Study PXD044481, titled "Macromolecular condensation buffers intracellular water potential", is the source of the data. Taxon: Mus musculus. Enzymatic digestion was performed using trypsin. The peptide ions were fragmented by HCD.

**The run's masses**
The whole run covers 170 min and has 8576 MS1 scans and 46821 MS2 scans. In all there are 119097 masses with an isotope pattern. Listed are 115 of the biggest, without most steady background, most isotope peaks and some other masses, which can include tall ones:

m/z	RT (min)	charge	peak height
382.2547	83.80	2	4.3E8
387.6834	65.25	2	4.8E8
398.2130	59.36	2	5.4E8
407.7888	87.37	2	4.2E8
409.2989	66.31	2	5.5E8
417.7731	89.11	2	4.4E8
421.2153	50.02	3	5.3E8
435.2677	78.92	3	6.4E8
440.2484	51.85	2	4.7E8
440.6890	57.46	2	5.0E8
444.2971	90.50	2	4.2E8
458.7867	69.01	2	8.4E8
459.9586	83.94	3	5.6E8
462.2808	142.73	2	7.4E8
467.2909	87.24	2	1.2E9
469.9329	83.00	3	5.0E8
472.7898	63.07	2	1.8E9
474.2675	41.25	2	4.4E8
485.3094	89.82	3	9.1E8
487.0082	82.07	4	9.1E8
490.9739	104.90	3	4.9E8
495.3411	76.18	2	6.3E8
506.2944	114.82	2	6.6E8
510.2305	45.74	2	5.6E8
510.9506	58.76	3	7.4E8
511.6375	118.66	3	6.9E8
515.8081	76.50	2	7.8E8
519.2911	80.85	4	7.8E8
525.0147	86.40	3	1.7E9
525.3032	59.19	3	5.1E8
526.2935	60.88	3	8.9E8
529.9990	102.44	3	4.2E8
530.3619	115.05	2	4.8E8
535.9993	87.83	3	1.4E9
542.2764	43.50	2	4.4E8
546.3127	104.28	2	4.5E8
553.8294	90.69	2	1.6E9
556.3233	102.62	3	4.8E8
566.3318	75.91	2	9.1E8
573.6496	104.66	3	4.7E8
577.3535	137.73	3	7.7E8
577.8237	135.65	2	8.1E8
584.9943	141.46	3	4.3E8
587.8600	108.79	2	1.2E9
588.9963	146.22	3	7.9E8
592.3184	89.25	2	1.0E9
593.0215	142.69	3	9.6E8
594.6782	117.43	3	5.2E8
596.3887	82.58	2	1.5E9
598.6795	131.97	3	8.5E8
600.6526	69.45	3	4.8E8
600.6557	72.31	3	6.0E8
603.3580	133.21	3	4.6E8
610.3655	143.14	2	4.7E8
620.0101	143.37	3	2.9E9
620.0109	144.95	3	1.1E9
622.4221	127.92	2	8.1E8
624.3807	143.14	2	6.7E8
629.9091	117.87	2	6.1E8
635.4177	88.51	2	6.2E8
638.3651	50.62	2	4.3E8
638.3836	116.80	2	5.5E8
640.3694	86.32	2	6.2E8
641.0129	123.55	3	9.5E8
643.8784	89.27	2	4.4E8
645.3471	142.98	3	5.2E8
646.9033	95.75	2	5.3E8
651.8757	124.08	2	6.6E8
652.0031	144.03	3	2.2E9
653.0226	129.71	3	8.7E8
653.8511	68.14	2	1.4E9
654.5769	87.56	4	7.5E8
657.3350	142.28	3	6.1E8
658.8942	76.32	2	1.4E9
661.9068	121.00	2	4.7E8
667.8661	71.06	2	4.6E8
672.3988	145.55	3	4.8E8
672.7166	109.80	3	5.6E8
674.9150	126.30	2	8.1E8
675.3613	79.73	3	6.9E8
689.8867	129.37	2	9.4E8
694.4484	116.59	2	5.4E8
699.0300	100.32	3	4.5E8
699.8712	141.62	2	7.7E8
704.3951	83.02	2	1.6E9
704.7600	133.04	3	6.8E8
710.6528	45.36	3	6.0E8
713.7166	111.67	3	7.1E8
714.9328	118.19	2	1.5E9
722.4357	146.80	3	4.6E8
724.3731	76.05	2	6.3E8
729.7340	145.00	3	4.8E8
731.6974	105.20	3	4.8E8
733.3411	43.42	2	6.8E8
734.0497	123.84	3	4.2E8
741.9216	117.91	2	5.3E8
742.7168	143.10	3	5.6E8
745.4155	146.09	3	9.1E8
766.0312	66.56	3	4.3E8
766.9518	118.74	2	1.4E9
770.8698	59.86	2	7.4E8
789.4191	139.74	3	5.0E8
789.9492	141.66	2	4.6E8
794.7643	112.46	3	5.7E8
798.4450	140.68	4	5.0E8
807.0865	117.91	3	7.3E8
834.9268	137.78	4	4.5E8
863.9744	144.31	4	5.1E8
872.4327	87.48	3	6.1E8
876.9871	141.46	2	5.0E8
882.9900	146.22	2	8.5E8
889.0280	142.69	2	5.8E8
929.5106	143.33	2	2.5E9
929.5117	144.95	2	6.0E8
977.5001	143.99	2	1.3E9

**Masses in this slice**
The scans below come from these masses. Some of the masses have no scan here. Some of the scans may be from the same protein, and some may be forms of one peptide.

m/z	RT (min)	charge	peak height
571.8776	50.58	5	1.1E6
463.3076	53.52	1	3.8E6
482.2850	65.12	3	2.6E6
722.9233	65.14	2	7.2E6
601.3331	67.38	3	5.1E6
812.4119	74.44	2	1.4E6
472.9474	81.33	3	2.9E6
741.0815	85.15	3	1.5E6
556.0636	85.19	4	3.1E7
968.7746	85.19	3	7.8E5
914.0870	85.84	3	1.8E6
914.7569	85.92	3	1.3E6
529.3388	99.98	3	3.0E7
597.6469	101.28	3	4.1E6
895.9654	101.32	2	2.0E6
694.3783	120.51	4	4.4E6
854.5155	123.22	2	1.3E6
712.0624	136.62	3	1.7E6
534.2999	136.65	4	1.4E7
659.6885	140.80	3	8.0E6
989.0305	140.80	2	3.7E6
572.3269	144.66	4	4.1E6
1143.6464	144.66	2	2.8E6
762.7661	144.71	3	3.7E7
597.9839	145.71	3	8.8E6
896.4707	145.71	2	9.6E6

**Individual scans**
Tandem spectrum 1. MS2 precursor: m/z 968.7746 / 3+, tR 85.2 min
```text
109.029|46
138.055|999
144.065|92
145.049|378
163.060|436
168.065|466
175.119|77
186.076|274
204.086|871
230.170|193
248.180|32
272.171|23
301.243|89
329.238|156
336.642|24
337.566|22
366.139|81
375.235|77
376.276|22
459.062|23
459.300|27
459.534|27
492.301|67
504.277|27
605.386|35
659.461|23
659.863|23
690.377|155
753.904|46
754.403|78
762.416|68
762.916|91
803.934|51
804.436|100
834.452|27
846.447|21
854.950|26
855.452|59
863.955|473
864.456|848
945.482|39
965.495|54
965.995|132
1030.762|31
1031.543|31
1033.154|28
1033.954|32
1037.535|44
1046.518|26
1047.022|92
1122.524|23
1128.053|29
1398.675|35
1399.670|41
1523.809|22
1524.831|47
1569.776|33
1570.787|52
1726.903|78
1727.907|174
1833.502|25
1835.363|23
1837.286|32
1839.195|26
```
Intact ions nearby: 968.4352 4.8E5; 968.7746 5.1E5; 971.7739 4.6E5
Explained peaks:
175.119 → y1
375.235 → y3
504.277 → y4
690.377 → y6
329.238 → b1
492.301 → b2
605.386 → b3
834.452 → b5
301.243 → a1
138.055 → oxonium HexNAc fragment
144.065 → oxonium HexNAc fragment
168.065 → oxonium HexNAc-2H2O
186.076 → oxonium HexNAc-H2O
204.086 → oxonium HexNAc
366.139 → oxonium HexHexNAc
762.416 → Y0²⁺
863.955 → Y1²⁺
965.495 → Y2²⁺
1046.518 → Y3²⁺
1726.903 → Y1
230.170 → cleaved tag
762.916 → Y0²⁺ M+1
864.456 → Y1²⁺ M+1
965.995 → Y2²⁺ M+1
1047.022 → Y3²⁺ M+1
1727.907 → Y1 M+1
Match: [TMT6plex]-VYIN[Glycan:HexNAc2Hex6]DSVELSR via the M+2 peak [fairly high]
Protein: Cathepsin F (Ctsf, Q9R013)

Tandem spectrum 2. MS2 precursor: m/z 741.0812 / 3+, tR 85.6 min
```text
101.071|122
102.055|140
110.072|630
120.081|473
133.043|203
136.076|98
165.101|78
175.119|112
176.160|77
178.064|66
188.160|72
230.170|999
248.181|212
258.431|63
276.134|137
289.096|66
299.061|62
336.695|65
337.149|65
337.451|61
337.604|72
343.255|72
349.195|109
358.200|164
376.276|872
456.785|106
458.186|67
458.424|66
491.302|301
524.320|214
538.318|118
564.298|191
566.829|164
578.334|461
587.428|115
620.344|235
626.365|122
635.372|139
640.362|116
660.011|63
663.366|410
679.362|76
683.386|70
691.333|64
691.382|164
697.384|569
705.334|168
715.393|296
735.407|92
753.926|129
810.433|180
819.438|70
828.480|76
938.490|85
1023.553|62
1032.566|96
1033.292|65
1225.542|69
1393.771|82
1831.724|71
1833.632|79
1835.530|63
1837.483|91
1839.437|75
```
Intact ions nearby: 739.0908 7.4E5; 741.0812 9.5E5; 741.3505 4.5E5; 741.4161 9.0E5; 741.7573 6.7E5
Explained peaks:
376.276 → y1
491.302 → y2
578.334 → y3
715.393 → y4
358.200 → y4²⁺
828.480 → y5
587.428 → b1
456.785 → b5²⁺
538.318 → b6²⁺
566.829 → b7²⁺
640.362 → b8²⁺
1393.771 → b9
697.384 → b9²⁺
753.926 → b10²⁺
349.195 → y4-H2O²⁺
735.407 → prec-NH3³⁺
110.072 → immonium H
120.081 → immonium F
136.076 → immonium Y
230.170 → cleaved tag
Match: [TMT6plex]-K[TMT6plex]GPNGYGFNLHSDK[TMT6plex] [high]
Protein: Na(+)/H(+) exchange regulatory cofactor NHE-RF1 (Nherf1, P70441)

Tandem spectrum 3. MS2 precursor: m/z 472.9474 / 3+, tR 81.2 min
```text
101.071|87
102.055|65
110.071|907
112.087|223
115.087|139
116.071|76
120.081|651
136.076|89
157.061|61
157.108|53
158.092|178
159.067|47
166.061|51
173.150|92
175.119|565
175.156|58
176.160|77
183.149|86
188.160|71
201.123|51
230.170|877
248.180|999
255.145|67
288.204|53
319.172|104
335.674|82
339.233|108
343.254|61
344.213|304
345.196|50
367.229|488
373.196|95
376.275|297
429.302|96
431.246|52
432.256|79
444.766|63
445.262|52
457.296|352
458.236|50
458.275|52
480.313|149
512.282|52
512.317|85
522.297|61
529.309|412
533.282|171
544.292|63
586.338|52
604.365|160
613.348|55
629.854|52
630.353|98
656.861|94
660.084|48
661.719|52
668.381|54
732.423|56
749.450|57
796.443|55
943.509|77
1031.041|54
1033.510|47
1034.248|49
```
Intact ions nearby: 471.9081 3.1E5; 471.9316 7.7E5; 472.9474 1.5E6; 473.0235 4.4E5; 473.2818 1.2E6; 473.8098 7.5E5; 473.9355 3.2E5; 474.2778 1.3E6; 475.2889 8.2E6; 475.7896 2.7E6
Explained peaks:
175.119 → y1
319.172 → y3
432.256 → y4
529.309 → y5
344.213 → b1
457.296 → b2
604.365 → b3
732.423 → b4
444.766 → b5²⁺
157.108 → y1-H2O
158.092 → y1-NH3
512.282 → y5-NH3
668.381 → y6-NH3
796.443 → y7-NH3
943.509 → y8-NH3
613.348 → b9-NH3²⁺
429.302 → a2
101.071 → immonium Q
112.087 → immonium R-NH3
120.081 → immonium F
230.170 → cleaved tag
Match: [TMT6plex]-NIFQRPLGSR [high]
Protein: Collagen alpha-3(VI) chain (Col6a3, E9PWQ3)

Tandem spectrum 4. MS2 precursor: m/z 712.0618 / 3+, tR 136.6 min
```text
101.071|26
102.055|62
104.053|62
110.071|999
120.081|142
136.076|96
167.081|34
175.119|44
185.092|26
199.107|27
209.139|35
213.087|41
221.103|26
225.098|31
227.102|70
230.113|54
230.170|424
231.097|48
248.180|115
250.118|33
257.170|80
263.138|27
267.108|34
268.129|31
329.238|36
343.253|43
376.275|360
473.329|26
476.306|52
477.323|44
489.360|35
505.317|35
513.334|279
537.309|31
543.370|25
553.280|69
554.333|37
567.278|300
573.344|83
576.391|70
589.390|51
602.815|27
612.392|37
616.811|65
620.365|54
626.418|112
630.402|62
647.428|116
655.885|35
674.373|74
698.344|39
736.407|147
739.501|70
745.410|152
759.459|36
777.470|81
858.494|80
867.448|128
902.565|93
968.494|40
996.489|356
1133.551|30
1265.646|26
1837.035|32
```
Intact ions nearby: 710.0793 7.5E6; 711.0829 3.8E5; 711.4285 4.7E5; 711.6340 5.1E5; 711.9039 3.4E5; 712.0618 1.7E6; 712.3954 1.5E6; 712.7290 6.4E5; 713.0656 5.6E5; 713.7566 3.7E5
Explained peaks:
376.275 → y1
513.334 → y2
257.170 → y2²⁺
626.418 → y3
739.501 → y4
902.565 → y5
343.253 → b1
573.344 → b3
736.407 → b4
867.448 → b5
996.489 → b6
1133.551 → b7
567.278 → b7²⁺
616.811 → b8²⁺
698.344 → b9²⁺
968.494 → a6
213.087 → internal TE-H2O
231.097 → internal TE
263.138 → internal VY
267.108 → internal EH
102.055 → immonium E
104.053 → immonium M
110.071 → immonium H
136.076 → immonium Y
230.170 → cleaved tag
Match: [TMT6plex]-ITEYMEHVYLIHK[TMT6plex] [high]
Protein: Oxysterol-binding protein-related protein 2 (Osbpl2, Q8BX94)

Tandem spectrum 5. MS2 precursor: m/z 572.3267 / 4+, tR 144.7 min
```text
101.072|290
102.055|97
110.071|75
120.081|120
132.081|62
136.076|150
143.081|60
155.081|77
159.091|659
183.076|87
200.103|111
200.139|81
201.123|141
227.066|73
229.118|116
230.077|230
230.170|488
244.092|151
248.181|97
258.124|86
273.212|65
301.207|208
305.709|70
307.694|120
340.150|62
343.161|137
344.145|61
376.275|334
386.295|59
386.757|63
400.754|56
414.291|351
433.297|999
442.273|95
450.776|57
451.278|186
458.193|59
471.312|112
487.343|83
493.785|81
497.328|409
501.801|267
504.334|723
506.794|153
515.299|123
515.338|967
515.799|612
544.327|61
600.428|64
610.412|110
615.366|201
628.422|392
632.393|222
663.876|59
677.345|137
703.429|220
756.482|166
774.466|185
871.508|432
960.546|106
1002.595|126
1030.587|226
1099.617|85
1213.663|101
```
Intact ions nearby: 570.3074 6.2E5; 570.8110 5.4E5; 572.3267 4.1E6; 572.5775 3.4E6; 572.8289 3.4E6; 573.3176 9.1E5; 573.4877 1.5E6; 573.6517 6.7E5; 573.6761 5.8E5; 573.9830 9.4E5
Explained peaks:
376.275 → y1
433.297 → y2
504.334 → y3
632.393 → y4
703.429 → y5
774.466 → y6
960.546 → y7
301.207 → b1
414.291 → b2
515.338 → b3
628.422 → b4
756.482 → b5
871.508 → b6
1099.617 → b8
1213.663 → b9
615.366 → y4-NH3
497.328 → b3-H2O
610.412 → b4-H2O
273.212 → a1
386.295 → a2
487.343 → a3
600.428 → a4
143.081 → internal AA
200.103 → internal AQ
201.123 → internal DL-CO
229.118 → internal DL
230.077 → internal DN
244.092 → internal QD
258.124 → internal WA
343.161 → internal LDN
344.145 → internal DLD
101.072 → immonium Q
159.091 → immonium W
230.170 → cleaved tag
Match: [TMT6plex]-ALTLQDLDNIWAAQAGK[TMT6plex] [high]
Protein: Ubiquitin carboxyl-terminal hydrolase 9X (Usp9x, P70398)

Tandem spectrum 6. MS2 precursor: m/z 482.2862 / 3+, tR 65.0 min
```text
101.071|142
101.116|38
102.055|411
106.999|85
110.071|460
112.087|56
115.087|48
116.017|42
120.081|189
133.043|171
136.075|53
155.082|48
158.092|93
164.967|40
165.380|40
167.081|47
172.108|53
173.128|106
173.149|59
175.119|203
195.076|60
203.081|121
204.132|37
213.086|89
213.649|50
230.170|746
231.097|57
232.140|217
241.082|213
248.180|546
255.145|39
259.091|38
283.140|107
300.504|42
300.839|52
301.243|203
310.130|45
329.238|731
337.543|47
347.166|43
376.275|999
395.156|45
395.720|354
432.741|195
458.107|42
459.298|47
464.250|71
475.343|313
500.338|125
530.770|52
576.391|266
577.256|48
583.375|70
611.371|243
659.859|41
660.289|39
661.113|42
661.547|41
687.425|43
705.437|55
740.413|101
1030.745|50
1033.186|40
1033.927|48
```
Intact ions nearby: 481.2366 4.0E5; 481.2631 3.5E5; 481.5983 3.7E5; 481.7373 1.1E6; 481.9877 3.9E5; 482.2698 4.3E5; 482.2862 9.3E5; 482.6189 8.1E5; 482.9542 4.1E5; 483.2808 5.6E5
Explained peaks:
376.275 → y1
475.343 → y2
576.391 → y3
705.437 → y4
329.238 → b1
611.371 → b4
740.413 → b5
687.425 → y4-H2O
301.243 → a1
583.375 → a4
283.140 → internal PGQ
101.071 → immonium Q
102.055 → immonium E
230.170 → cleaved tag
Match: [TMT6plex]-VPGQEETVK[TMT6plex] [high]
Protein: Ubiquitin carboxyl-terminal hydrolase 9X (Usp9x, P70398)

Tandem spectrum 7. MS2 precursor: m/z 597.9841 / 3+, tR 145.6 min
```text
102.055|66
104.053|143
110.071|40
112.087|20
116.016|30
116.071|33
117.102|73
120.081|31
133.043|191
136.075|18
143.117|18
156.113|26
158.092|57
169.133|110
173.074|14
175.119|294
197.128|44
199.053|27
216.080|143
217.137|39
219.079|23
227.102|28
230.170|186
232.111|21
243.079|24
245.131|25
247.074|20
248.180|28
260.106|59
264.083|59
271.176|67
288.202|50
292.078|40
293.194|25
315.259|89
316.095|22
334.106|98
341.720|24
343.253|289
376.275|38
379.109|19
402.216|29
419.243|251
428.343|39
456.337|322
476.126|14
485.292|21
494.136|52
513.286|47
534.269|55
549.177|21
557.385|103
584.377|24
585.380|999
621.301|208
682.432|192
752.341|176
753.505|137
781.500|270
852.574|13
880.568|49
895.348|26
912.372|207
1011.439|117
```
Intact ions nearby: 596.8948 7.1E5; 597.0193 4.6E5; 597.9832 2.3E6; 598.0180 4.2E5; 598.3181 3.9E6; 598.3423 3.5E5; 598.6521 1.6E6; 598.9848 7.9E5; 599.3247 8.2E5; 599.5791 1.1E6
Explained peaks:
175.119 → y1
288.202 → y2
419.243 → y3
534.269 → y4
621.301 → y5
752.341 → y6
912.372 → y7
1011.439 → y8
343.253 → b1
456.337 → b2
585.380 → b3
682.432 → b4
781.500 → b5
880.568 → b6
158.092 → y1-NH3
271.176 → y2-NH3
402.216 → y3-NH3
895.348 → y7-NH3
315.259 → a1
428.343 → a2
557.385 → a3
753.505 → a5
852.574 → a6
169.133 → internal PV-CO
197.128 → internal PV
217.137 → internal ML-CO
219.079 → internal MS
227.102 → internal EP
232.111 → internal VC[Carbamidomethyl]-CO
245.131 → internal ML
247.074 → internal DM
260.106 → internal VC[Carbamidomethyl]
264.083 → internal C[Carbamidomethyl]M-CO
292.078 → internal C[Carbamidomethyl]M
316.095 → internal MSD-H2O
334.106 → internal MSD
379.109 → internal C[Carbamidomethyl]MS
494.136 → internal C[Carbamidomethyl]MSD
102.055 → immonium E
104.053 → immonium M
112.087 → immonium R-NH3
133.043 → immonium C(cam)
230.170 → cleaved tag
Match: [TMT6plex]-LLEPVVC[Carbamidomethyl]MSDMLR [high]
Protein: Vacuolar protein sorting-associated protein 4A (Vps4a, Q8VEJ9)

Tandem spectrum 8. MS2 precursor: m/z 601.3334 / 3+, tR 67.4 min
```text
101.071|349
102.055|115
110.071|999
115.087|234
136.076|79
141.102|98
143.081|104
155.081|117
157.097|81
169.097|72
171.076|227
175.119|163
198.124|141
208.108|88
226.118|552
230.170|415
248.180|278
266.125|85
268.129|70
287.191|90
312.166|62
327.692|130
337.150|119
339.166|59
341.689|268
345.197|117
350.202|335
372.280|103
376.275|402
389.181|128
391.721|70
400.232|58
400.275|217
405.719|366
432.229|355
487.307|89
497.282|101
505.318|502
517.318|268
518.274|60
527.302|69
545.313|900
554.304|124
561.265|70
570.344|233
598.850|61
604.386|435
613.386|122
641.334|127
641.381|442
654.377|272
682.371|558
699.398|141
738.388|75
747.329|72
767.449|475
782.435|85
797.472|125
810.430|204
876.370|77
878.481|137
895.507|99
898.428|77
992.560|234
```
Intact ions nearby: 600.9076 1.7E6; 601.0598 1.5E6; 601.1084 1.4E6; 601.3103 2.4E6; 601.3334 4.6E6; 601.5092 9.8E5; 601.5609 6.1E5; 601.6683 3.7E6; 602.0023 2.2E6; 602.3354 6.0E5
Explained peaks:
376.275 → y1
505.318 → y2
604.386 → y3
767.449 → y4
895.507 → y5
992.560 → y6
345.197 → b1
432.229 → b2
545.313 → b3
682.371 → b4
341.689 → b4²⁺
810.430 → b5
405.719 → b5²⁺
518.274 → b7²⁺
487.307 → y2-H2O
878.481 → y5-NH3
527.302 → b3-H2O
517.318 → a3
654.377 → a4
782.435 → a5
198.124 → internal QP-CO
226.118 → internal QP
266.125 → internal HQ
389.181 → internal PQY
101.071 → immonium Q
102.055 → immonium E
110.071 → immonium H
136.076 → immonium Y
230.170 → cleaved tag
Match: [TMT6plex]-DSLHQPQYVEK[TMT6plex] [high]
Protein: Ubiquitin carboxyl-terminal hydrolase 9X (Usp9x, P70398) (or a close relative)

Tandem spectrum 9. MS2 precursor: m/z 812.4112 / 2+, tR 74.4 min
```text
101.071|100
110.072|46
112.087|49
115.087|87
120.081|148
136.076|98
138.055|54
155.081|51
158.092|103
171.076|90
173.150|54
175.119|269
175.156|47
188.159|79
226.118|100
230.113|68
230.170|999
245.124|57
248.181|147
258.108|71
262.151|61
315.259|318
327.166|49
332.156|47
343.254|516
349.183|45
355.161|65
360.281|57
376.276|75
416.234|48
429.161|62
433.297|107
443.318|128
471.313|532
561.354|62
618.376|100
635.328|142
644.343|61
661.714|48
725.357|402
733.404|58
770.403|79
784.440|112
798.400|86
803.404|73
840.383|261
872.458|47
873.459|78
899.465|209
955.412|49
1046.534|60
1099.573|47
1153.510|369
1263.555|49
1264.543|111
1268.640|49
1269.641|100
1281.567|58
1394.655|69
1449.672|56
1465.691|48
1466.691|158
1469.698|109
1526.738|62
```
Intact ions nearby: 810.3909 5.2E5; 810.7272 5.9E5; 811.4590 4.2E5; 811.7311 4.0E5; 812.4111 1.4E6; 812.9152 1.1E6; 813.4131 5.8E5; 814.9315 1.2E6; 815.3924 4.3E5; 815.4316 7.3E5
Explained peaks:
175.119 → y1
262.151 → y2
349.183 → y3
725.357 → y6
840.383 → y7
955.412 → y8
1153.510 → y10
1281.567 → y11
343.254 → b1
471.313 → b2
784.440 → b5
899.465 → b6
1046.534 → b7
158.092 → y1-NH3
245.124 → y2-NH3
332.156 → y3-NH3
1263.555 → y11-H2O
1264.543 → y11-NH3
315.259 → a1
443.318 → a2
803.404 → prec-H2O²⁺
226.118 → internal QP
230.113 → internal TQ
327.166 → internal QPT
429.161 → internal PTDD
101.071 → immonium Q
112.087 → immonium R-NH3
120.081 → immonium F
230.170 → cleaved tag
Match: [TMT6plex]-LQPTDDFTQSSR [high]
Protein: Phenazine biosynthesis-like domain-containing protein 2 (Pbld2, Q9CXN7)

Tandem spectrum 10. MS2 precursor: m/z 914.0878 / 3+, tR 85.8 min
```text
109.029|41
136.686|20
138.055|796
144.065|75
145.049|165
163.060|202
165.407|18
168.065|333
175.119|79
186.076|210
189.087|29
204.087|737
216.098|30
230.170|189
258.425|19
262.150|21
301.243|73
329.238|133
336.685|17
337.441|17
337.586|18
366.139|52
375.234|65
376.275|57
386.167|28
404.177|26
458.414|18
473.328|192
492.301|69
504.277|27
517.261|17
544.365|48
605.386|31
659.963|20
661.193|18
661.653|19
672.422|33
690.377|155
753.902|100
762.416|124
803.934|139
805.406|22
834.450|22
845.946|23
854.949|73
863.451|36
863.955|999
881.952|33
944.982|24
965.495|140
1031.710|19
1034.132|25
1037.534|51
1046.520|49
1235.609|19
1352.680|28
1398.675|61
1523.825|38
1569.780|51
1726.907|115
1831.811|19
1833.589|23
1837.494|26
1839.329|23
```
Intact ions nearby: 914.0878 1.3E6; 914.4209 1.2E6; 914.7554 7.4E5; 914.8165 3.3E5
Explained peaks:
175.119 → y1
262.150 → y2
375.234 → y3
504.277 → y4
690.377 → y6
805.406 → y7
329.238 → b1
492.301 → b2
605.386 → b3
834.450 → b5
336.685 → y6-H2O²⁺
301.243 → a1
138.055 → oxonium HexNAc fragment
144.065 → oxonium HexNAc fragment
168.065 → oxonium HexNAc-2H2O
186.076 → oxonium HexNAc-H2O
204.087 → oxonium HexNAc
366.139 → oxonium HexHexNAc
762.416 → Y0²⁺
863.955 → Y1²⁺
965.495 → Y2²⁺
1046.520 → Y3²⁺
1523.825 → Y0
1726.907 → Y1
230.170 → cleaved tag
Match: [TMT6plex]-VYIN[Glycan:HexNAc2Hex5]DSVELSR [fairly high]
Protein: Cathepsin F (Ctsf, Q9R013)

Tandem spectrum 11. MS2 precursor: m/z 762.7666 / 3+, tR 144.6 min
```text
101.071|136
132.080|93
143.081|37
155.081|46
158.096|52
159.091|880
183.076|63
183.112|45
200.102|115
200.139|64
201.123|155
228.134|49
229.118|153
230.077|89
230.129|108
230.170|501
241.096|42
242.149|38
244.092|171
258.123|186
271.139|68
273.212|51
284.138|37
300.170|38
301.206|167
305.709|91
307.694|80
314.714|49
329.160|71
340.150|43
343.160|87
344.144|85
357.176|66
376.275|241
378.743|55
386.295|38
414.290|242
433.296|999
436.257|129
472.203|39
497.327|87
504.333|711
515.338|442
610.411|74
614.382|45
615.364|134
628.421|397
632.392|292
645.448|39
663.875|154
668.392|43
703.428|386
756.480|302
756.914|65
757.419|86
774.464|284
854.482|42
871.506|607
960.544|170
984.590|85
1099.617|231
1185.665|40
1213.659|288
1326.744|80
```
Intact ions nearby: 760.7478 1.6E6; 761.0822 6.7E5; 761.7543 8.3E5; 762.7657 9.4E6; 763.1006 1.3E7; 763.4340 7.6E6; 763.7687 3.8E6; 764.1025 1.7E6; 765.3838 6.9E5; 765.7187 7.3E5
Same neutral mass as scan 5, at another charge and at about the same time. Recurring here: that scan's b9, y1, y2, y3, y4, y5, y6 and y7.
Explained peaks:
376.275 → y1
433.296 → y2
504.333 → y3
632.392 → y4
703.428 → y5
774.464 → y6
960.544 → y7
301.206 → b1
414.290 → b2
515.338 → b3
628.421 → b4
756.480 → b5
871.506 → b6
984.590 → b7
1099.617 → b8
1213.659 → b9
1326.744 → b10
614.382 → y4-H2O
615.364 → y4-NH3
497.327 → b3-H2O
610.411 → b4-H2O
854.482 → b6-NH3
273.212 → a1
386.295 → a2
1185.665 → a9
143.081 → internal AA
200.102 → internal AQ
200.139 → internal NI-CO
201.123 → internal DL-CO
228.134 → internal NI
229.118 → internal DL
230.077 → internal DN
230.129 → internal WA-CO
242.149 → internal LQ
244.092 → internal QD
258.123 → internal WA
271.139 → internal AAQ
300.170 → internal IW
329.160 → internal WAA
343.160 → internal LDN
344.144 → internal DLD
357.176 → internal LQD
472.203 → internal QDLD
101.071 → immonium Q
159.091 → immonium W
230.170 → cleaved tag
Match: [TMT6plex]-ALTLQDLDNIWAAQAGK[TMT6plex] [high]
Protein: Ubiquitin carboxyl-terminal hydrolase 9X (Usp9x, P70398)

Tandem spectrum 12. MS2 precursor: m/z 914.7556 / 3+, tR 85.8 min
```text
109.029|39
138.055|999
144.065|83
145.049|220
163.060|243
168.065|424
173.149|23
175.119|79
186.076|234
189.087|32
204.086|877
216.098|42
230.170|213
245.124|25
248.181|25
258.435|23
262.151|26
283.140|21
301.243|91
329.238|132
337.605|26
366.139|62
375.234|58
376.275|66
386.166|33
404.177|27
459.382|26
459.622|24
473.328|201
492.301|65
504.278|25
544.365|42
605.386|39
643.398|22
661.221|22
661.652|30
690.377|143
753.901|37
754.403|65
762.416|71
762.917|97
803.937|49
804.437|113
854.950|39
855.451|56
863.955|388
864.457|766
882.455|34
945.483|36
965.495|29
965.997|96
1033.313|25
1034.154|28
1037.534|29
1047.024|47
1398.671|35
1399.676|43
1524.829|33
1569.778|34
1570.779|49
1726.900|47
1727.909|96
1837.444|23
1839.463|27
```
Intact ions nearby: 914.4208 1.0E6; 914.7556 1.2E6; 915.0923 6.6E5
Explained peaks:
175.119 → y1
262.151 → y2
375.234 → y3
504.278 → y4
690.377 → y6
329.238 → b1
492.301 → b2
605.386 → b3
245.124 → y2-NH3
301.243 → a1
138.055 → oxonium HexNAc fragment
144.065 → oxonium HexNAc fragment
168.065 → oxonium HexNAc-2H2O
186.076 → oxonium HexNAc-H2O
204.086 → oxonium HexNAc
366.139 → oxonium HexHexNAc
762.416 → Y0²⁺
863.955 → Y1²⁺
965.495 → Y2²⁺
1726.900 → Y1
230.170 → cleaved tag
762.917 → Y0²⁺ M+1
864.457 → Y1²⁺ M+1
965.997 → Y2²⁺ M+1
1727.909 → Y1 M+1
Match: [TMT6plex]-VYIN[Glycan:HexNAc2Hex5]DSVELSR via the M+2 peak [fairly high]
Protein: Cathepsin F (Ctsf, Q9R013)

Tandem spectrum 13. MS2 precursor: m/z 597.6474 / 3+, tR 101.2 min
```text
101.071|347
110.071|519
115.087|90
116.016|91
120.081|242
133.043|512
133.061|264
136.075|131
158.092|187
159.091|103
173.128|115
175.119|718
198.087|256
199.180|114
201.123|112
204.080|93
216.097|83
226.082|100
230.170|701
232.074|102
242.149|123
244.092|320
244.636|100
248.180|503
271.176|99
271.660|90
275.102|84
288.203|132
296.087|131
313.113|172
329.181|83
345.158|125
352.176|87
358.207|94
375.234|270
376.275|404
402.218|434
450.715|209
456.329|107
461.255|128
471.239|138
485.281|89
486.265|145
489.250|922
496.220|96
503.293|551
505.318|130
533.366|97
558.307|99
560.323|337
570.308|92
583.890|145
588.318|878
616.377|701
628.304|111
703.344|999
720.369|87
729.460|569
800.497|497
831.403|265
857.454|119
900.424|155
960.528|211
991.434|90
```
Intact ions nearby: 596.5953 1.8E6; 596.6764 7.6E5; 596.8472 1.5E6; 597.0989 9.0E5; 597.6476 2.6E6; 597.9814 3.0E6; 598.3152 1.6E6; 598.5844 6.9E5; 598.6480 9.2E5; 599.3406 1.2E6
Explained peaks:
175.119 → y1
288.203 → y2
375.234 → y3
503.293 → y4
616.377 → y5
729.460 → y6
800.497 → y7
960.528 → y8
402.218 → b2
489.250 → b3
588.318 → b4
703.344 → b5
831.403 → b6
991.434 → b7
158.092 → y1-NH3
271.176 → y2-NH3
358.207 → y3-NH3
485.281 → y4-H2O
486.265 → y4-NH3
471.239 → b3-H2O
570.308 → b4-H2O
461.255 → a3
560.323 → a4
173.128 → internal SI-CO
198.087 → internal QS-H2O
201.123 → internal SI
204.080 → internal C[Carbamidomethyl]A-CO
216.097 → internal QS
232.074 → internal C[Carbamidomethyl]A
242.149 → internal IQ
244.092 → internal DQ
329.181 → internal IQS
345.158 → internal C[Carbamidomethyl]AL
101.071 → immonium Q
133.043 → immonium C(cam)
230.170 → cleaved tag
Match: [TMT6plex]-GDSVDQC[Carbamidomethyl]ALIQSIR [high]
Protein: Collagen alpha-3(VI) chain (Col6a3, E9PWQ3)

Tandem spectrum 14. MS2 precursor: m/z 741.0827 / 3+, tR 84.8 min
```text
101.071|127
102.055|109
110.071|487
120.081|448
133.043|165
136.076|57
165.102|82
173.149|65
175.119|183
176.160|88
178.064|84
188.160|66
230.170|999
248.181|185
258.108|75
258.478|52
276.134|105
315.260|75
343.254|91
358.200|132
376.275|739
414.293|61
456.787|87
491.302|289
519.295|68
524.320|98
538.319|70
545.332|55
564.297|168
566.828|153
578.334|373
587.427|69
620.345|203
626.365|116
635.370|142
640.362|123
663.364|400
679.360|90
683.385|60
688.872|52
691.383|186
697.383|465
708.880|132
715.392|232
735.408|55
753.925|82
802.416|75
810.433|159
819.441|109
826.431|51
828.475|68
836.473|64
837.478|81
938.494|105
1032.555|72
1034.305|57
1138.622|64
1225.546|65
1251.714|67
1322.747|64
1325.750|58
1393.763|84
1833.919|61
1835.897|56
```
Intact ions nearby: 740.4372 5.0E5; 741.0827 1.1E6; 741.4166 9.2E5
The same precursor as scan 2. The peaks in common include scan 2's b9²⁺, b10²⁺, y1, y2, y3, y4, y4²⁺ and y5.
Explained peaks:
376.275 → y1
491.302 → y2
578.334 → y3
715.392 → y4
358.200 → y4²⁺
828.475 → y5
587.427 → b1
456.787 → b5²⁺
538.319 → b6²⁺
566.828 → b7²⁺
640.362 → b8²⁺
1393.763 → b9
697.383 → b9²⁺
753.925 → b10²⁺
688.872 → b9-NH3²⁺
735.408 → prec-NH3³⁺
110.071 → immonium H
120.081 → immonium F
136.076 → immonium Y
230.170 → cleaved tag
Match: [TMT6plex]-K[TMT6plex]GPNGYGFNLHSDK[TMT6plex] [high]
Protein: Na(+)/H(+) exchange regulatory cofactor NHE-RF1 (Nherf1, P70441)

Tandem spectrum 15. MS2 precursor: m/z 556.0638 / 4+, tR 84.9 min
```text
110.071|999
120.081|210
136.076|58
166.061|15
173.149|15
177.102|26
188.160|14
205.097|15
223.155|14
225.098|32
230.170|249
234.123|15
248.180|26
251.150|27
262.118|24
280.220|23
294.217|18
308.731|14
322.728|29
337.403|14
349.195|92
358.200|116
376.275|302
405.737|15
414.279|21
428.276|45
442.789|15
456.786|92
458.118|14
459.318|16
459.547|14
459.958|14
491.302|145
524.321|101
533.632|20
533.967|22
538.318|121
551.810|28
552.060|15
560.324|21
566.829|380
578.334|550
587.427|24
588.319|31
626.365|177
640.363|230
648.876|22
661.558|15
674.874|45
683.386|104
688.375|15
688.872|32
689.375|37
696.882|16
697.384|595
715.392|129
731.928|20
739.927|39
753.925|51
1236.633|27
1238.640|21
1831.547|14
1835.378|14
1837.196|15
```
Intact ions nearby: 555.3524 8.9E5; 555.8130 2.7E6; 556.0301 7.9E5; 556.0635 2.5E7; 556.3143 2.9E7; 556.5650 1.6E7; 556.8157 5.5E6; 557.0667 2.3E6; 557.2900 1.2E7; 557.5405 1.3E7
The same neutral mass as scan 14, in a different charge state and at about the same time. Recurring here: scan 14's b8²⁺, b9²⁺, b10²⁺, y1, y2, y3, y4 and y4²⁺.
Explained peaks:
376.275 → y1
491.302 → y2
578.334 → y3
715.392 → y4
358.200 → y4²⁺
587.427 → b1
294.217 → b1²⁺
322.728 → b2²⁺
428.276 → b4²⁺
456.786 → b5²⁺
538.318 → b6²⁺
566.829 → b7²⁺
640.363 → b8²⁺
697.384 → b9²⁺
753.925 → b10²⁺
560.324 → y3-H2O
349.195 → y4-H2O²⁺
405.737 → y5-H2O²⁺
688.375 → b9-H2O²⁺
688.872 → b9-NH3²⁺
551.810 → prec-NH3⁴⁺
177.102 → internal GF-CO
205.097 → internal GF
223.155 → internal LH-CO
225.098 → internal HS
234.123 → internal FN-CO
251.150 → internal LH
262.118 → internal FN
110.071 → immonium H
120.081 → immonium F
136.076 → immonium Y
230.170 → cleaved tag
552.060 → prec-NH3⁴⁺ M+1
689.375 → b9-NH3²⁺ M+1
Match: [TMT6plex]-K[TMT6plex]GPNGYGFNLHSDK[TMT6plex] [high]
Protein: Na(+)/H(+) exchange regulatory cofactor NHE-RF1 (Nherf1, P70441)

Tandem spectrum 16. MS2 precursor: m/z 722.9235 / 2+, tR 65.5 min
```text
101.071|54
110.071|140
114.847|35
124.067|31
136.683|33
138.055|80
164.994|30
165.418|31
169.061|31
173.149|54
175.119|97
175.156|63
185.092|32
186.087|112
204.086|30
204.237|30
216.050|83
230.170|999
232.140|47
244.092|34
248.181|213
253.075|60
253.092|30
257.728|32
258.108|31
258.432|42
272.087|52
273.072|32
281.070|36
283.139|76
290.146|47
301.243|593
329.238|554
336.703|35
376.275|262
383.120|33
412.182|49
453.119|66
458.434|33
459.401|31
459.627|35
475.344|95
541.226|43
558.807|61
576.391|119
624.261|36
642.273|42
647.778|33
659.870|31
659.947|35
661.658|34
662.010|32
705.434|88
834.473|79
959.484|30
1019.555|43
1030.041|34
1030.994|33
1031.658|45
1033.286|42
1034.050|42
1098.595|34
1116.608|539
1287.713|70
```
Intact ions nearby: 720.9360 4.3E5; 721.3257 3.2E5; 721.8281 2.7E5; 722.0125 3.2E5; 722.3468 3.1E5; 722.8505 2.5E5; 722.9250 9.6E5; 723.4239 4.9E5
The same neutral mass as scan 6, in a different charge state and at about the same time. Recurring here: that scan's b1, y1, y2, y3 and y4.
Explained peaks:
376.275 → y1
475.344 → y2
576.391 → y3
705.434 → y4
834.473 → y5
1019.555 → y7
1116.608 → y8
558.807 → y8²⁺
329.238 → b1
1098.595 → y8-H2O
301.243 → a1
186.087 → internal GQ
258.108 → internal QE
283.139 → internal PGQ
412.182 → internal PGQE
541.226 → internal PGQEE
642.273 → internal PGQEET
101.071 → immonium Q
230.170 → cleaved tag
Match: [TMT6plex]-VPGQEETVK[TMT6plex] [high]
Protein: Ubiquitin carboxyl-terminal hydrolase 9X (Usp9x, P70398)

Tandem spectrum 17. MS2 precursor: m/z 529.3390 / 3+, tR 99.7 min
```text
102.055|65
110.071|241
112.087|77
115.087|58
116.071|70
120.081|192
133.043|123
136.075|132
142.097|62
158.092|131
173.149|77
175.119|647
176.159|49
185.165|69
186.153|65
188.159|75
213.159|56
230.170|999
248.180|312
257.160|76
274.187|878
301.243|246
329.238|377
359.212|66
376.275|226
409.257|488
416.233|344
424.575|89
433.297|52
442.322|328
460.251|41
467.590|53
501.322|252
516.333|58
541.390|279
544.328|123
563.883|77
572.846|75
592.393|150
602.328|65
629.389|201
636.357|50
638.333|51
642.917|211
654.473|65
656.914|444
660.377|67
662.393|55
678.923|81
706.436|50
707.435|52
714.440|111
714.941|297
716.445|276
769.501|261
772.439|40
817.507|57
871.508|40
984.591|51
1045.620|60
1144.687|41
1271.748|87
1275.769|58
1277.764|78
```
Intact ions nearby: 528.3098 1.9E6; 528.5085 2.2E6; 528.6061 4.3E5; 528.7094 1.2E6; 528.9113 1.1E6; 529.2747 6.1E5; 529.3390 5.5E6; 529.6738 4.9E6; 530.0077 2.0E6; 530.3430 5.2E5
Explained peaks:
175.119 → y1
274.187 → y2
460.251 → y4
817.507 → y5
409.257 → y5²⁺
1045.620 → y7
1144.687 → y8
572.846 → y8²⁺
629.389 → y9²⁺
329.238 → b1
442.322 → b2
541.390 → b3
654.473 → b4
769.501 → b5
563.883 → b6²⁺
592.393 → b7²⁺
656.914 → b8²⁺
158.092 → y1-NH3
257.160 → y2-NH3
301.243 → a1
185.165 → internal IV-CO
213.159 → internal IV
544.328 → internal K[TMT6plex]GE
102.055 → immonium E
112.087 → immonium R-NH3
230.170 → cleaved tag
Match: [TMT6plex]-VIVLDK[TMT6plex]GEVR [high]
Protein: Multidrug resistance-associated protein 1 (Abcc1, O35379)

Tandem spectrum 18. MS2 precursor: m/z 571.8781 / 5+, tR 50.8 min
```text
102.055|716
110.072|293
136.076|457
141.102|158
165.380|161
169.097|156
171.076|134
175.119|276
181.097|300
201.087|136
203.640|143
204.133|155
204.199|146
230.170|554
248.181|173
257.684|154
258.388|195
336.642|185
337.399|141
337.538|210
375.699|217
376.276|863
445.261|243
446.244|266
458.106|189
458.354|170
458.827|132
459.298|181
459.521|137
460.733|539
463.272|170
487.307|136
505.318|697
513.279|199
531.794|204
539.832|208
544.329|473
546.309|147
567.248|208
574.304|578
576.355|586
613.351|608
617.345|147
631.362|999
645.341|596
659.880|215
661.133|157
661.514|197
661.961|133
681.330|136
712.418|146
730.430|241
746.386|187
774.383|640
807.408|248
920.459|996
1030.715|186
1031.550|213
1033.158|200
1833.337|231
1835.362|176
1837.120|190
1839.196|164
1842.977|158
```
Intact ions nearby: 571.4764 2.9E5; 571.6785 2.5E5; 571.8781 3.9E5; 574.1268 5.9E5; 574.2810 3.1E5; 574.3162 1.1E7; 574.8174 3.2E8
Explained peaks:
376.276 → y1
505.318 → y2
576.355 → y3
446.244 → b2
574.304 → b3
645.341 → b4
774.383 → b5
487.307 → y2-H2O
546.309 → a3
617.345 → a4
746.386 → a5
102.055 → immonium E
110.072 → immonium H
230.170 → cleaved tag
Match: [TMT6plex]-SEQAEPPAAADTHEAGDQNEAEK[TMT6plex] via the M+2 peak [fairly high]
Protein: Na(+)/H(+) exchange regulatory cofactor NHE-RF1 (Nherf1, P70441)

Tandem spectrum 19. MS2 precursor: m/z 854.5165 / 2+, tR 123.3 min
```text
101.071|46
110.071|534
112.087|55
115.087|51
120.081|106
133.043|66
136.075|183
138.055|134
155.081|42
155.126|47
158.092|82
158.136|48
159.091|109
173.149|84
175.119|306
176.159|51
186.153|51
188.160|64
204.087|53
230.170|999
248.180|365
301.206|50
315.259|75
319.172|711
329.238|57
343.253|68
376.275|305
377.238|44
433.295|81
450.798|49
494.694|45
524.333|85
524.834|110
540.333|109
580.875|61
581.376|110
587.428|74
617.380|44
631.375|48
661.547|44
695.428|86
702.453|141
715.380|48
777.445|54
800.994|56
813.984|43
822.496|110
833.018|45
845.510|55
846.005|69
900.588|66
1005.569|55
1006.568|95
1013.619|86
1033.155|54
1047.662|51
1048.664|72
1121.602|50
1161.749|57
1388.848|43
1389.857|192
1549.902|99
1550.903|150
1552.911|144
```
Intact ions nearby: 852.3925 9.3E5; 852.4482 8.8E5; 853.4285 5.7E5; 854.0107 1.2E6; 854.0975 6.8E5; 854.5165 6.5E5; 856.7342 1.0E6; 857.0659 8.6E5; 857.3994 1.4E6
Explained peaks:
175.119 → y1
319.172 → y3
1005.569 → y9
587.428 → b1
702.453 → b2
900.588 → b4
1047.662 → b5
524.333 → b5²⁺
580.875 → b6²⁺
1388.848 → b8
158.092 → y1-NH3
112.087 → immonium R-NH3
120.081 → immonium F
230.170 → cleaved tag
524.834 → b5²⁺ M+1
581.376 → b6²⁺ M+1
1006.568 → y9 M+1
1048.664 → b5 M+1
1389.857 → b8 M+1
Match: [TMT6plex]-K[TMT6plex]DVVFLIDGSR via the M+1 peak [high]
Protein: Collagen alpha-3(VI) chain (Col6a3, E9PWQ3)

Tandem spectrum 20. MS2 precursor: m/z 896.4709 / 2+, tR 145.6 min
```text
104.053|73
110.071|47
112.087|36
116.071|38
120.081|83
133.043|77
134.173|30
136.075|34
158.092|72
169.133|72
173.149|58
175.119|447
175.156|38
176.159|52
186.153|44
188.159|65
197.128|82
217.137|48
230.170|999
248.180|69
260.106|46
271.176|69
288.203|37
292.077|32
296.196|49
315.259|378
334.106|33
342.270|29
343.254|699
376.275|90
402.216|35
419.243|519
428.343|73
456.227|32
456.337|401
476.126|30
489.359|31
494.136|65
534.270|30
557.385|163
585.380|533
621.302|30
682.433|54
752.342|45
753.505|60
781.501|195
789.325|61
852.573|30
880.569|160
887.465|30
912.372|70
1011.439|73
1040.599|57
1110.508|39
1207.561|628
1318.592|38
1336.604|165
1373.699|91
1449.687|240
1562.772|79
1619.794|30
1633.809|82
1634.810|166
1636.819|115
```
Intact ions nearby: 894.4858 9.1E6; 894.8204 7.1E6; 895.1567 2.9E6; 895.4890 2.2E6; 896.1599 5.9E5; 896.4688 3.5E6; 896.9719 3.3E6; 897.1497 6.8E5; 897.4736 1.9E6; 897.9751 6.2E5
Same neutral mass as scan 7, at another charge and at about the same time. Recurring here: scan 7's y1, y2, y3, y4, y5, y6, y7 and y8.
Explained peaks:
175.119 → y1
288.203 → y2
419.243 → y3
534.270 → y4
621.302 → y5
752.342 → y6
912.372 → y7
1011.439 → y8
1110.508 → y9
1207.561 → y10
1336.604 → y11
1449.687 → y12
343.254 → b1
456.337 → b2
585.380 → b3
682.433 → b4
781.501 → b5
880.569 → b6
1040.599 → b7
1373.699 → b10
158.092 → y1-NH3
271.176 → y2-NH3
402.216 → y3-NH3
1318.592 → y11-H2O
315.259 → a1
428.343 → a2
557.385 → a3
753.505 → a5
852.573 → a6
887.465 → prec-H2O²⁺
169.133 → internal PV-CO
197.128 → internal PV
260.106 → internal VC[Carbamidomethyl]
292.077 → internal C[Carbamidomethyl]M
296.196 → internal PVV
334.106 → internal MSD
456.227 → internal PVVC[Carbamidomethyl]
494.136 → internal C[Carbamidomethyl]MSD
104.053 → immonium M
112.087 → immonium R-NH3
133.043 → immonium C(cam)
230.170 → cleaved tag
Match: [TMT6plex]-LLEPVVC[Carbamidomethyl]MSDMLR [high]
Protein: Vacuolar protein sorting-associated protein 4A (Vps4a, Q8VEJ9)

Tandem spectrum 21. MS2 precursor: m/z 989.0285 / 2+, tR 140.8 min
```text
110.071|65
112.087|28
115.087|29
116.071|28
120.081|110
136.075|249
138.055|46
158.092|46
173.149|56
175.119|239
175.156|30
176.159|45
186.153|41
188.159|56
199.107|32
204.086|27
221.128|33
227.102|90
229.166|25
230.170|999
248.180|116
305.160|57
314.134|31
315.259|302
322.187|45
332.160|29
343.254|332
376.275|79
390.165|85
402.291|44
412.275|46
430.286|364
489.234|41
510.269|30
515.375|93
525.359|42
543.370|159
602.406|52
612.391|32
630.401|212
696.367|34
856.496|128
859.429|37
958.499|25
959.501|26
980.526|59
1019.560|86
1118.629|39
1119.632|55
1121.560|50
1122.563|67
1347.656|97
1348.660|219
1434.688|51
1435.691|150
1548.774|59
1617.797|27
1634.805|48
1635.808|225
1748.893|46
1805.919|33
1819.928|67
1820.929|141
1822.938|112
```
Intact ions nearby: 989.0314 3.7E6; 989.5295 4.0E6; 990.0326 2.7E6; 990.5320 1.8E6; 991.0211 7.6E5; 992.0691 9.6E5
Explained peaks:
175.119 → y1
322.187 → y2
510.269 → y4
696.367 → y6
859.429 → y7
958.499 → y8
1121.560 → y9
1347.656 → y11
1434.688 → y12
1634.805 → y14
343.254 → b1
430.286 → b2
543.370 → b3
630.401 → b4
856.496 → b6
1019.560 → b7
1118.629 → b8
158.092 → y1-NH3
305.160 → y2-NH3
412.275 → b2-H2O
525.359 → b3-H2O
612.391 → b4-H2O
315.259 → a1
402.291 → a2
515.375 → a3
602.406 → a4
199.107 → internal PE-CO
227.102 → internal PE
314.134 → internal SPE
390.165 → internal PEY
489.234 → internal PEYV
112.087 → immonium R-NH3
120.081 → immonium F
136.075 → immonium Y
230.170 → cleaved tag
959.501 → y8 M+1
1122.563 → y9 M+1
Match: [TMT6plex]-ISLSPEYVYSVSTFR [high]
Protein: Collagen alpha-3(VI) chain (Col6a3, E9PWQ3)

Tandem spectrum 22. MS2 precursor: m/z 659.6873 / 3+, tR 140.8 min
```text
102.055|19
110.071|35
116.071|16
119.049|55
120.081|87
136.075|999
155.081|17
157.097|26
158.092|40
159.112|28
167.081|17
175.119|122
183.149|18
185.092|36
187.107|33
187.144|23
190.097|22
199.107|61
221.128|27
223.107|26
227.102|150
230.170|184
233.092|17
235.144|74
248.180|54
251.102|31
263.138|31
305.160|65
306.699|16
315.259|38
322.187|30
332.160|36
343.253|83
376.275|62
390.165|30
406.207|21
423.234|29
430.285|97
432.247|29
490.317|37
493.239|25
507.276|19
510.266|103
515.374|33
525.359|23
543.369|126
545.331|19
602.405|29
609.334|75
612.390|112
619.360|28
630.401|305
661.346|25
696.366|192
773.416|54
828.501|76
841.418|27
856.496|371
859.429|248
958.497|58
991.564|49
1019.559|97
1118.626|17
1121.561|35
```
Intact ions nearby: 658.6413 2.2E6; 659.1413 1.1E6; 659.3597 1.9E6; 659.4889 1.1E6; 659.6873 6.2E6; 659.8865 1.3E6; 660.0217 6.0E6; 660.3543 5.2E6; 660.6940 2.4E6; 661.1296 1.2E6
The same neutral mass as scan 21, at another charge and at about the same time. The peaks in common include that scan's b8, y1, y2, y4, y6, y7, y8 and y9.
Explained peaks:
175.119 → y1
322.187 → y2
423.234 → y3
510.266 → y4
609.334 → y5
696.366 → y6
859.429 → y7
958.497 → y8
1121.561 → y9
343.253 → b1
430.285 → b2
543.369 → b3
630.401 → b4
856.496 → b6
1019.559 → b7
1118.626 → b8
158.092 → y1-NH3
305.160 → y2-NH3
406.207 → y3-NH3
493.239 → y4-NH3
841.418 → y7-H2O
525.359 → b3-H2O
612.390 → b4-H2O
315.259 → a1
515.374 → a3
602.405 → a4
828.501 → a6
991.564 → a7
157.097 → internal SP-CO
159.112 → internal SV-CO
167.081 → internal SP-H2O
185.092 → internal SP
187.107 → internal SV
199.107 → internal PE-CO
223.107 → internal YS-CO
227.102 → internal PE
233.092 → internal YS-H2O
235.144 → internal YV-CO
251.102 → internal YS
263.138 → internal YV
390.165 → internal PEY
102.055 → immonium E
120.081 → immonium F
136.075 → immonium Y
230.170 → cleaved tag
Match: [TMT6plex]-ISLSPEYVYSVSTFR [high]
Protein: Collagen alpha-3(VI) chain (Col6a3, E9PWQ3)

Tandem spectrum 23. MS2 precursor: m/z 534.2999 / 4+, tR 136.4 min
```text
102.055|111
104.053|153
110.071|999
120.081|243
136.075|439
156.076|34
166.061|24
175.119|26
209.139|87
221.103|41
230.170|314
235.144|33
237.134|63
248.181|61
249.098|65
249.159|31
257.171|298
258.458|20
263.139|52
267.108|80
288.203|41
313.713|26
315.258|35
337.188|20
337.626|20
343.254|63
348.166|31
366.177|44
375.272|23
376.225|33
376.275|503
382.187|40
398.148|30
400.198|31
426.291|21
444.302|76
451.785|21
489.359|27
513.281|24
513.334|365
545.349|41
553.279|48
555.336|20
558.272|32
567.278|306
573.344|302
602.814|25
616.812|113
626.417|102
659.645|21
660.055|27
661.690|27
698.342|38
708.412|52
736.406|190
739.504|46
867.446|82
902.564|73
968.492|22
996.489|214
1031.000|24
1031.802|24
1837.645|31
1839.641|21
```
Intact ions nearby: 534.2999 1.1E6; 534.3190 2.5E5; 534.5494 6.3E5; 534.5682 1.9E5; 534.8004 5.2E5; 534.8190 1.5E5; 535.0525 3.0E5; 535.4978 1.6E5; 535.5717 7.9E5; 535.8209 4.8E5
Same neutral mass as scan 4, in a different charge state and at about the same time. The peaks in common include scan 4's b8²⁺, b9²⁺, y1, y2, y2²⁺, y3, y4 and y5.
Explained peaks:
376.275 → y1
513.334 → y2
257.171 → y2²⁺
626.417 → y3
313.713 → y3²⁺
739.504 → y4
902.564 → y5
451.785 → y5²⁺
343.254 → b1
444.302 → b2
573.344 → b3
736.406 → b4
867.446 → b5
996.489 → b6
567.278 → b7²⁺
616.812 → b8²⁺
698.342 → b9²⁺
426.291 → b2-H2O
555.336 → b3-H2O
558.272 → b7-H2O²⁺
315.258 → a1
545.349 → a3
708.412 → a4
968.492 → a6
209.139 → internal HV-CO
235.144 → internal VY-CO
237.134 → internal HV
249.098 → internal EH-H2O
263.139 → internal VY
267.108 → internal EH
348.166 → internal EHV-H2O
366.177 → internal EHV
376.225 → internal VYL
398.148 → internal MEH
400.198 → internal HVY
513.281 → internal HVYL
102.055 → immonium E
104.053 → immonium M
110.071 → immonium H
136.075 → immonium Y
230.170 → cleaved tag
Match: [TMT6plex]-ITEYMEHVYLIHK[TMT6plex] [high]
Protein: Oxysterol-binding protein-related protein 2 (Osbpl2, Q8BX94)

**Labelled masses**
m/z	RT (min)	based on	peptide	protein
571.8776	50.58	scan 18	[TMT6plex]-SEQAEPPAAADTHEAGDQNEAEK[TMT6plex] via the M+2 peak	Nherf1
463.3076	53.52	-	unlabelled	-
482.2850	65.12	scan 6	[TMT6plex]-VPGQEETVK[TMT6plex]	Usp9x
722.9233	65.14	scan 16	[TMT6plex]-VPGQEETVK[TMT6plex]	Usp9x
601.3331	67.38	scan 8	[TMT6plex]-DSLHQPQYVEK[TMT6plex]	Usp9x (or a close relative)
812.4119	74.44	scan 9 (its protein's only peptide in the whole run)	[TMT6plex]-LQPTDDFTQSSR	Pbld2 (rests on one peptide)
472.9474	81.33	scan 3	[TMT6plex]-NIFQRPLGSR	Col6a3
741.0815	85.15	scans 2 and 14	[TMT6plex]-K[TMT6plex]GPNGYGFNLHSDK[TMT6plex]	Nherf1
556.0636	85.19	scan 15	[TMT6plex]-K[TMT6plex]GPNGYGFNLHSDK[TMT6plex]	Nherf1
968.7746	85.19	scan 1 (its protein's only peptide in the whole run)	[TMT6plex]-VYIN[Glycan:HexNAc2Hex6]DSVELSR via the M+2 peak	Ctsf (rests on one peptide)
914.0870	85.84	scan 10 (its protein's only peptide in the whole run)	[TMT6plex]-VYIN[Glycan:HexNAc2Hex5]DSVELSR	Ctsf (rests on one peptide)
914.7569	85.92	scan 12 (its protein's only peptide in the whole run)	[TMT6plex]-VYIN[Glycan:HexNAc2Hex5]DSVELSR via the M+2 peak	Ctsf (rests on one peptide)
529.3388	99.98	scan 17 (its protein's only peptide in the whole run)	[TMT6plex]-VIVLDK[TMT6plex]GEVR	Abcc1 (rests on one peptide)
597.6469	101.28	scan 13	[TMT6plex]-GDSVDQC[Carbamidomethyl]ALIQSIR	Col6a3
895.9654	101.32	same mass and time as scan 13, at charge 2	[TMT6plex]-GDSVDQC[Carbamidomethyl]ALIQSIR	Col6a3
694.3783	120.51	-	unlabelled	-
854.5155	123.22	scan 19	[TMT6plex]-K[TMT6plex]DVVFLIDGSR via the M+1 peak	Col6a3
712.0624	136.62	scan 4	[TMT6plex]-ITEYMEHVYLIHK[TMT6plex]	Osbpl2
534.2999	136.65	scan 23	[TMT6plex]-ITEYMEHVYLIHK[TMT6plex]	Osbpl2
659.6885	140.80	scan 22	[TMT6plex]-ISLSPEYVYSVSTFR	Col6a3
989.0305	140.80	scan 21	[TMT6plex]-ISLSPEYVYSVSTFR	Col6a3
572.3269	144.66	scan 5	[TMT6plex]-ALTLQDLDNIWAAQAGK[TMT6plex]	Usp9x
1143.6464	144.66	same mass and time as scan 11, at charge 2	[TMT6plex]-ALTLQDLDNIWAAQAGK[TMT6plex]	Usp9x
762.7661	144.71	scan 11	[TMT6plex]-ALTLQDLDNIWAAQAGK[TMT6plex]	Usp9x
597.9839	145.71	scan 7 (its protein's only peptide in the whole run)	[TMT6plex]-LLEPVVC[Carbamidomethyl]MSDMLR	Vps4a (rests on one peptide)
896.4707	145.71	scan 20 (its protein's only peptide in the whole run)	[TMT6plex]-LLEPVVC[Carbamidomethyl]MSDMLR	Vps4a (rests on one peptide)

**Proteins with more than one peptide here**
- Scans 2, 14, 15 and 18: 2 peptides of Na(+)/H(+) exchange regulatory cofactor NHE-RF1 (Nherf1, P70441). These scans cover residues 117-139 and 154-167 of its 355 residues.
- Scans 3, 13, 19, 21 and 22: 4 peptides of Collagen alpha-3(VI) chain (Col6a3, E9PWQ3). These scans cover residues 1229-1239, 1319-1328, 1378-1392 and 2368-2381 of its 3284 residues.
- Scans 5, 6, 8, 11 and 16: 3 peptides of Ubiquitin carboxyl-terminal hydrolase 9X (Usp9x, P70398). These scans cover residues 321-329, 402-412 and 425-441 of its 2559 residues. 1 of the peptides could also come from a close relative.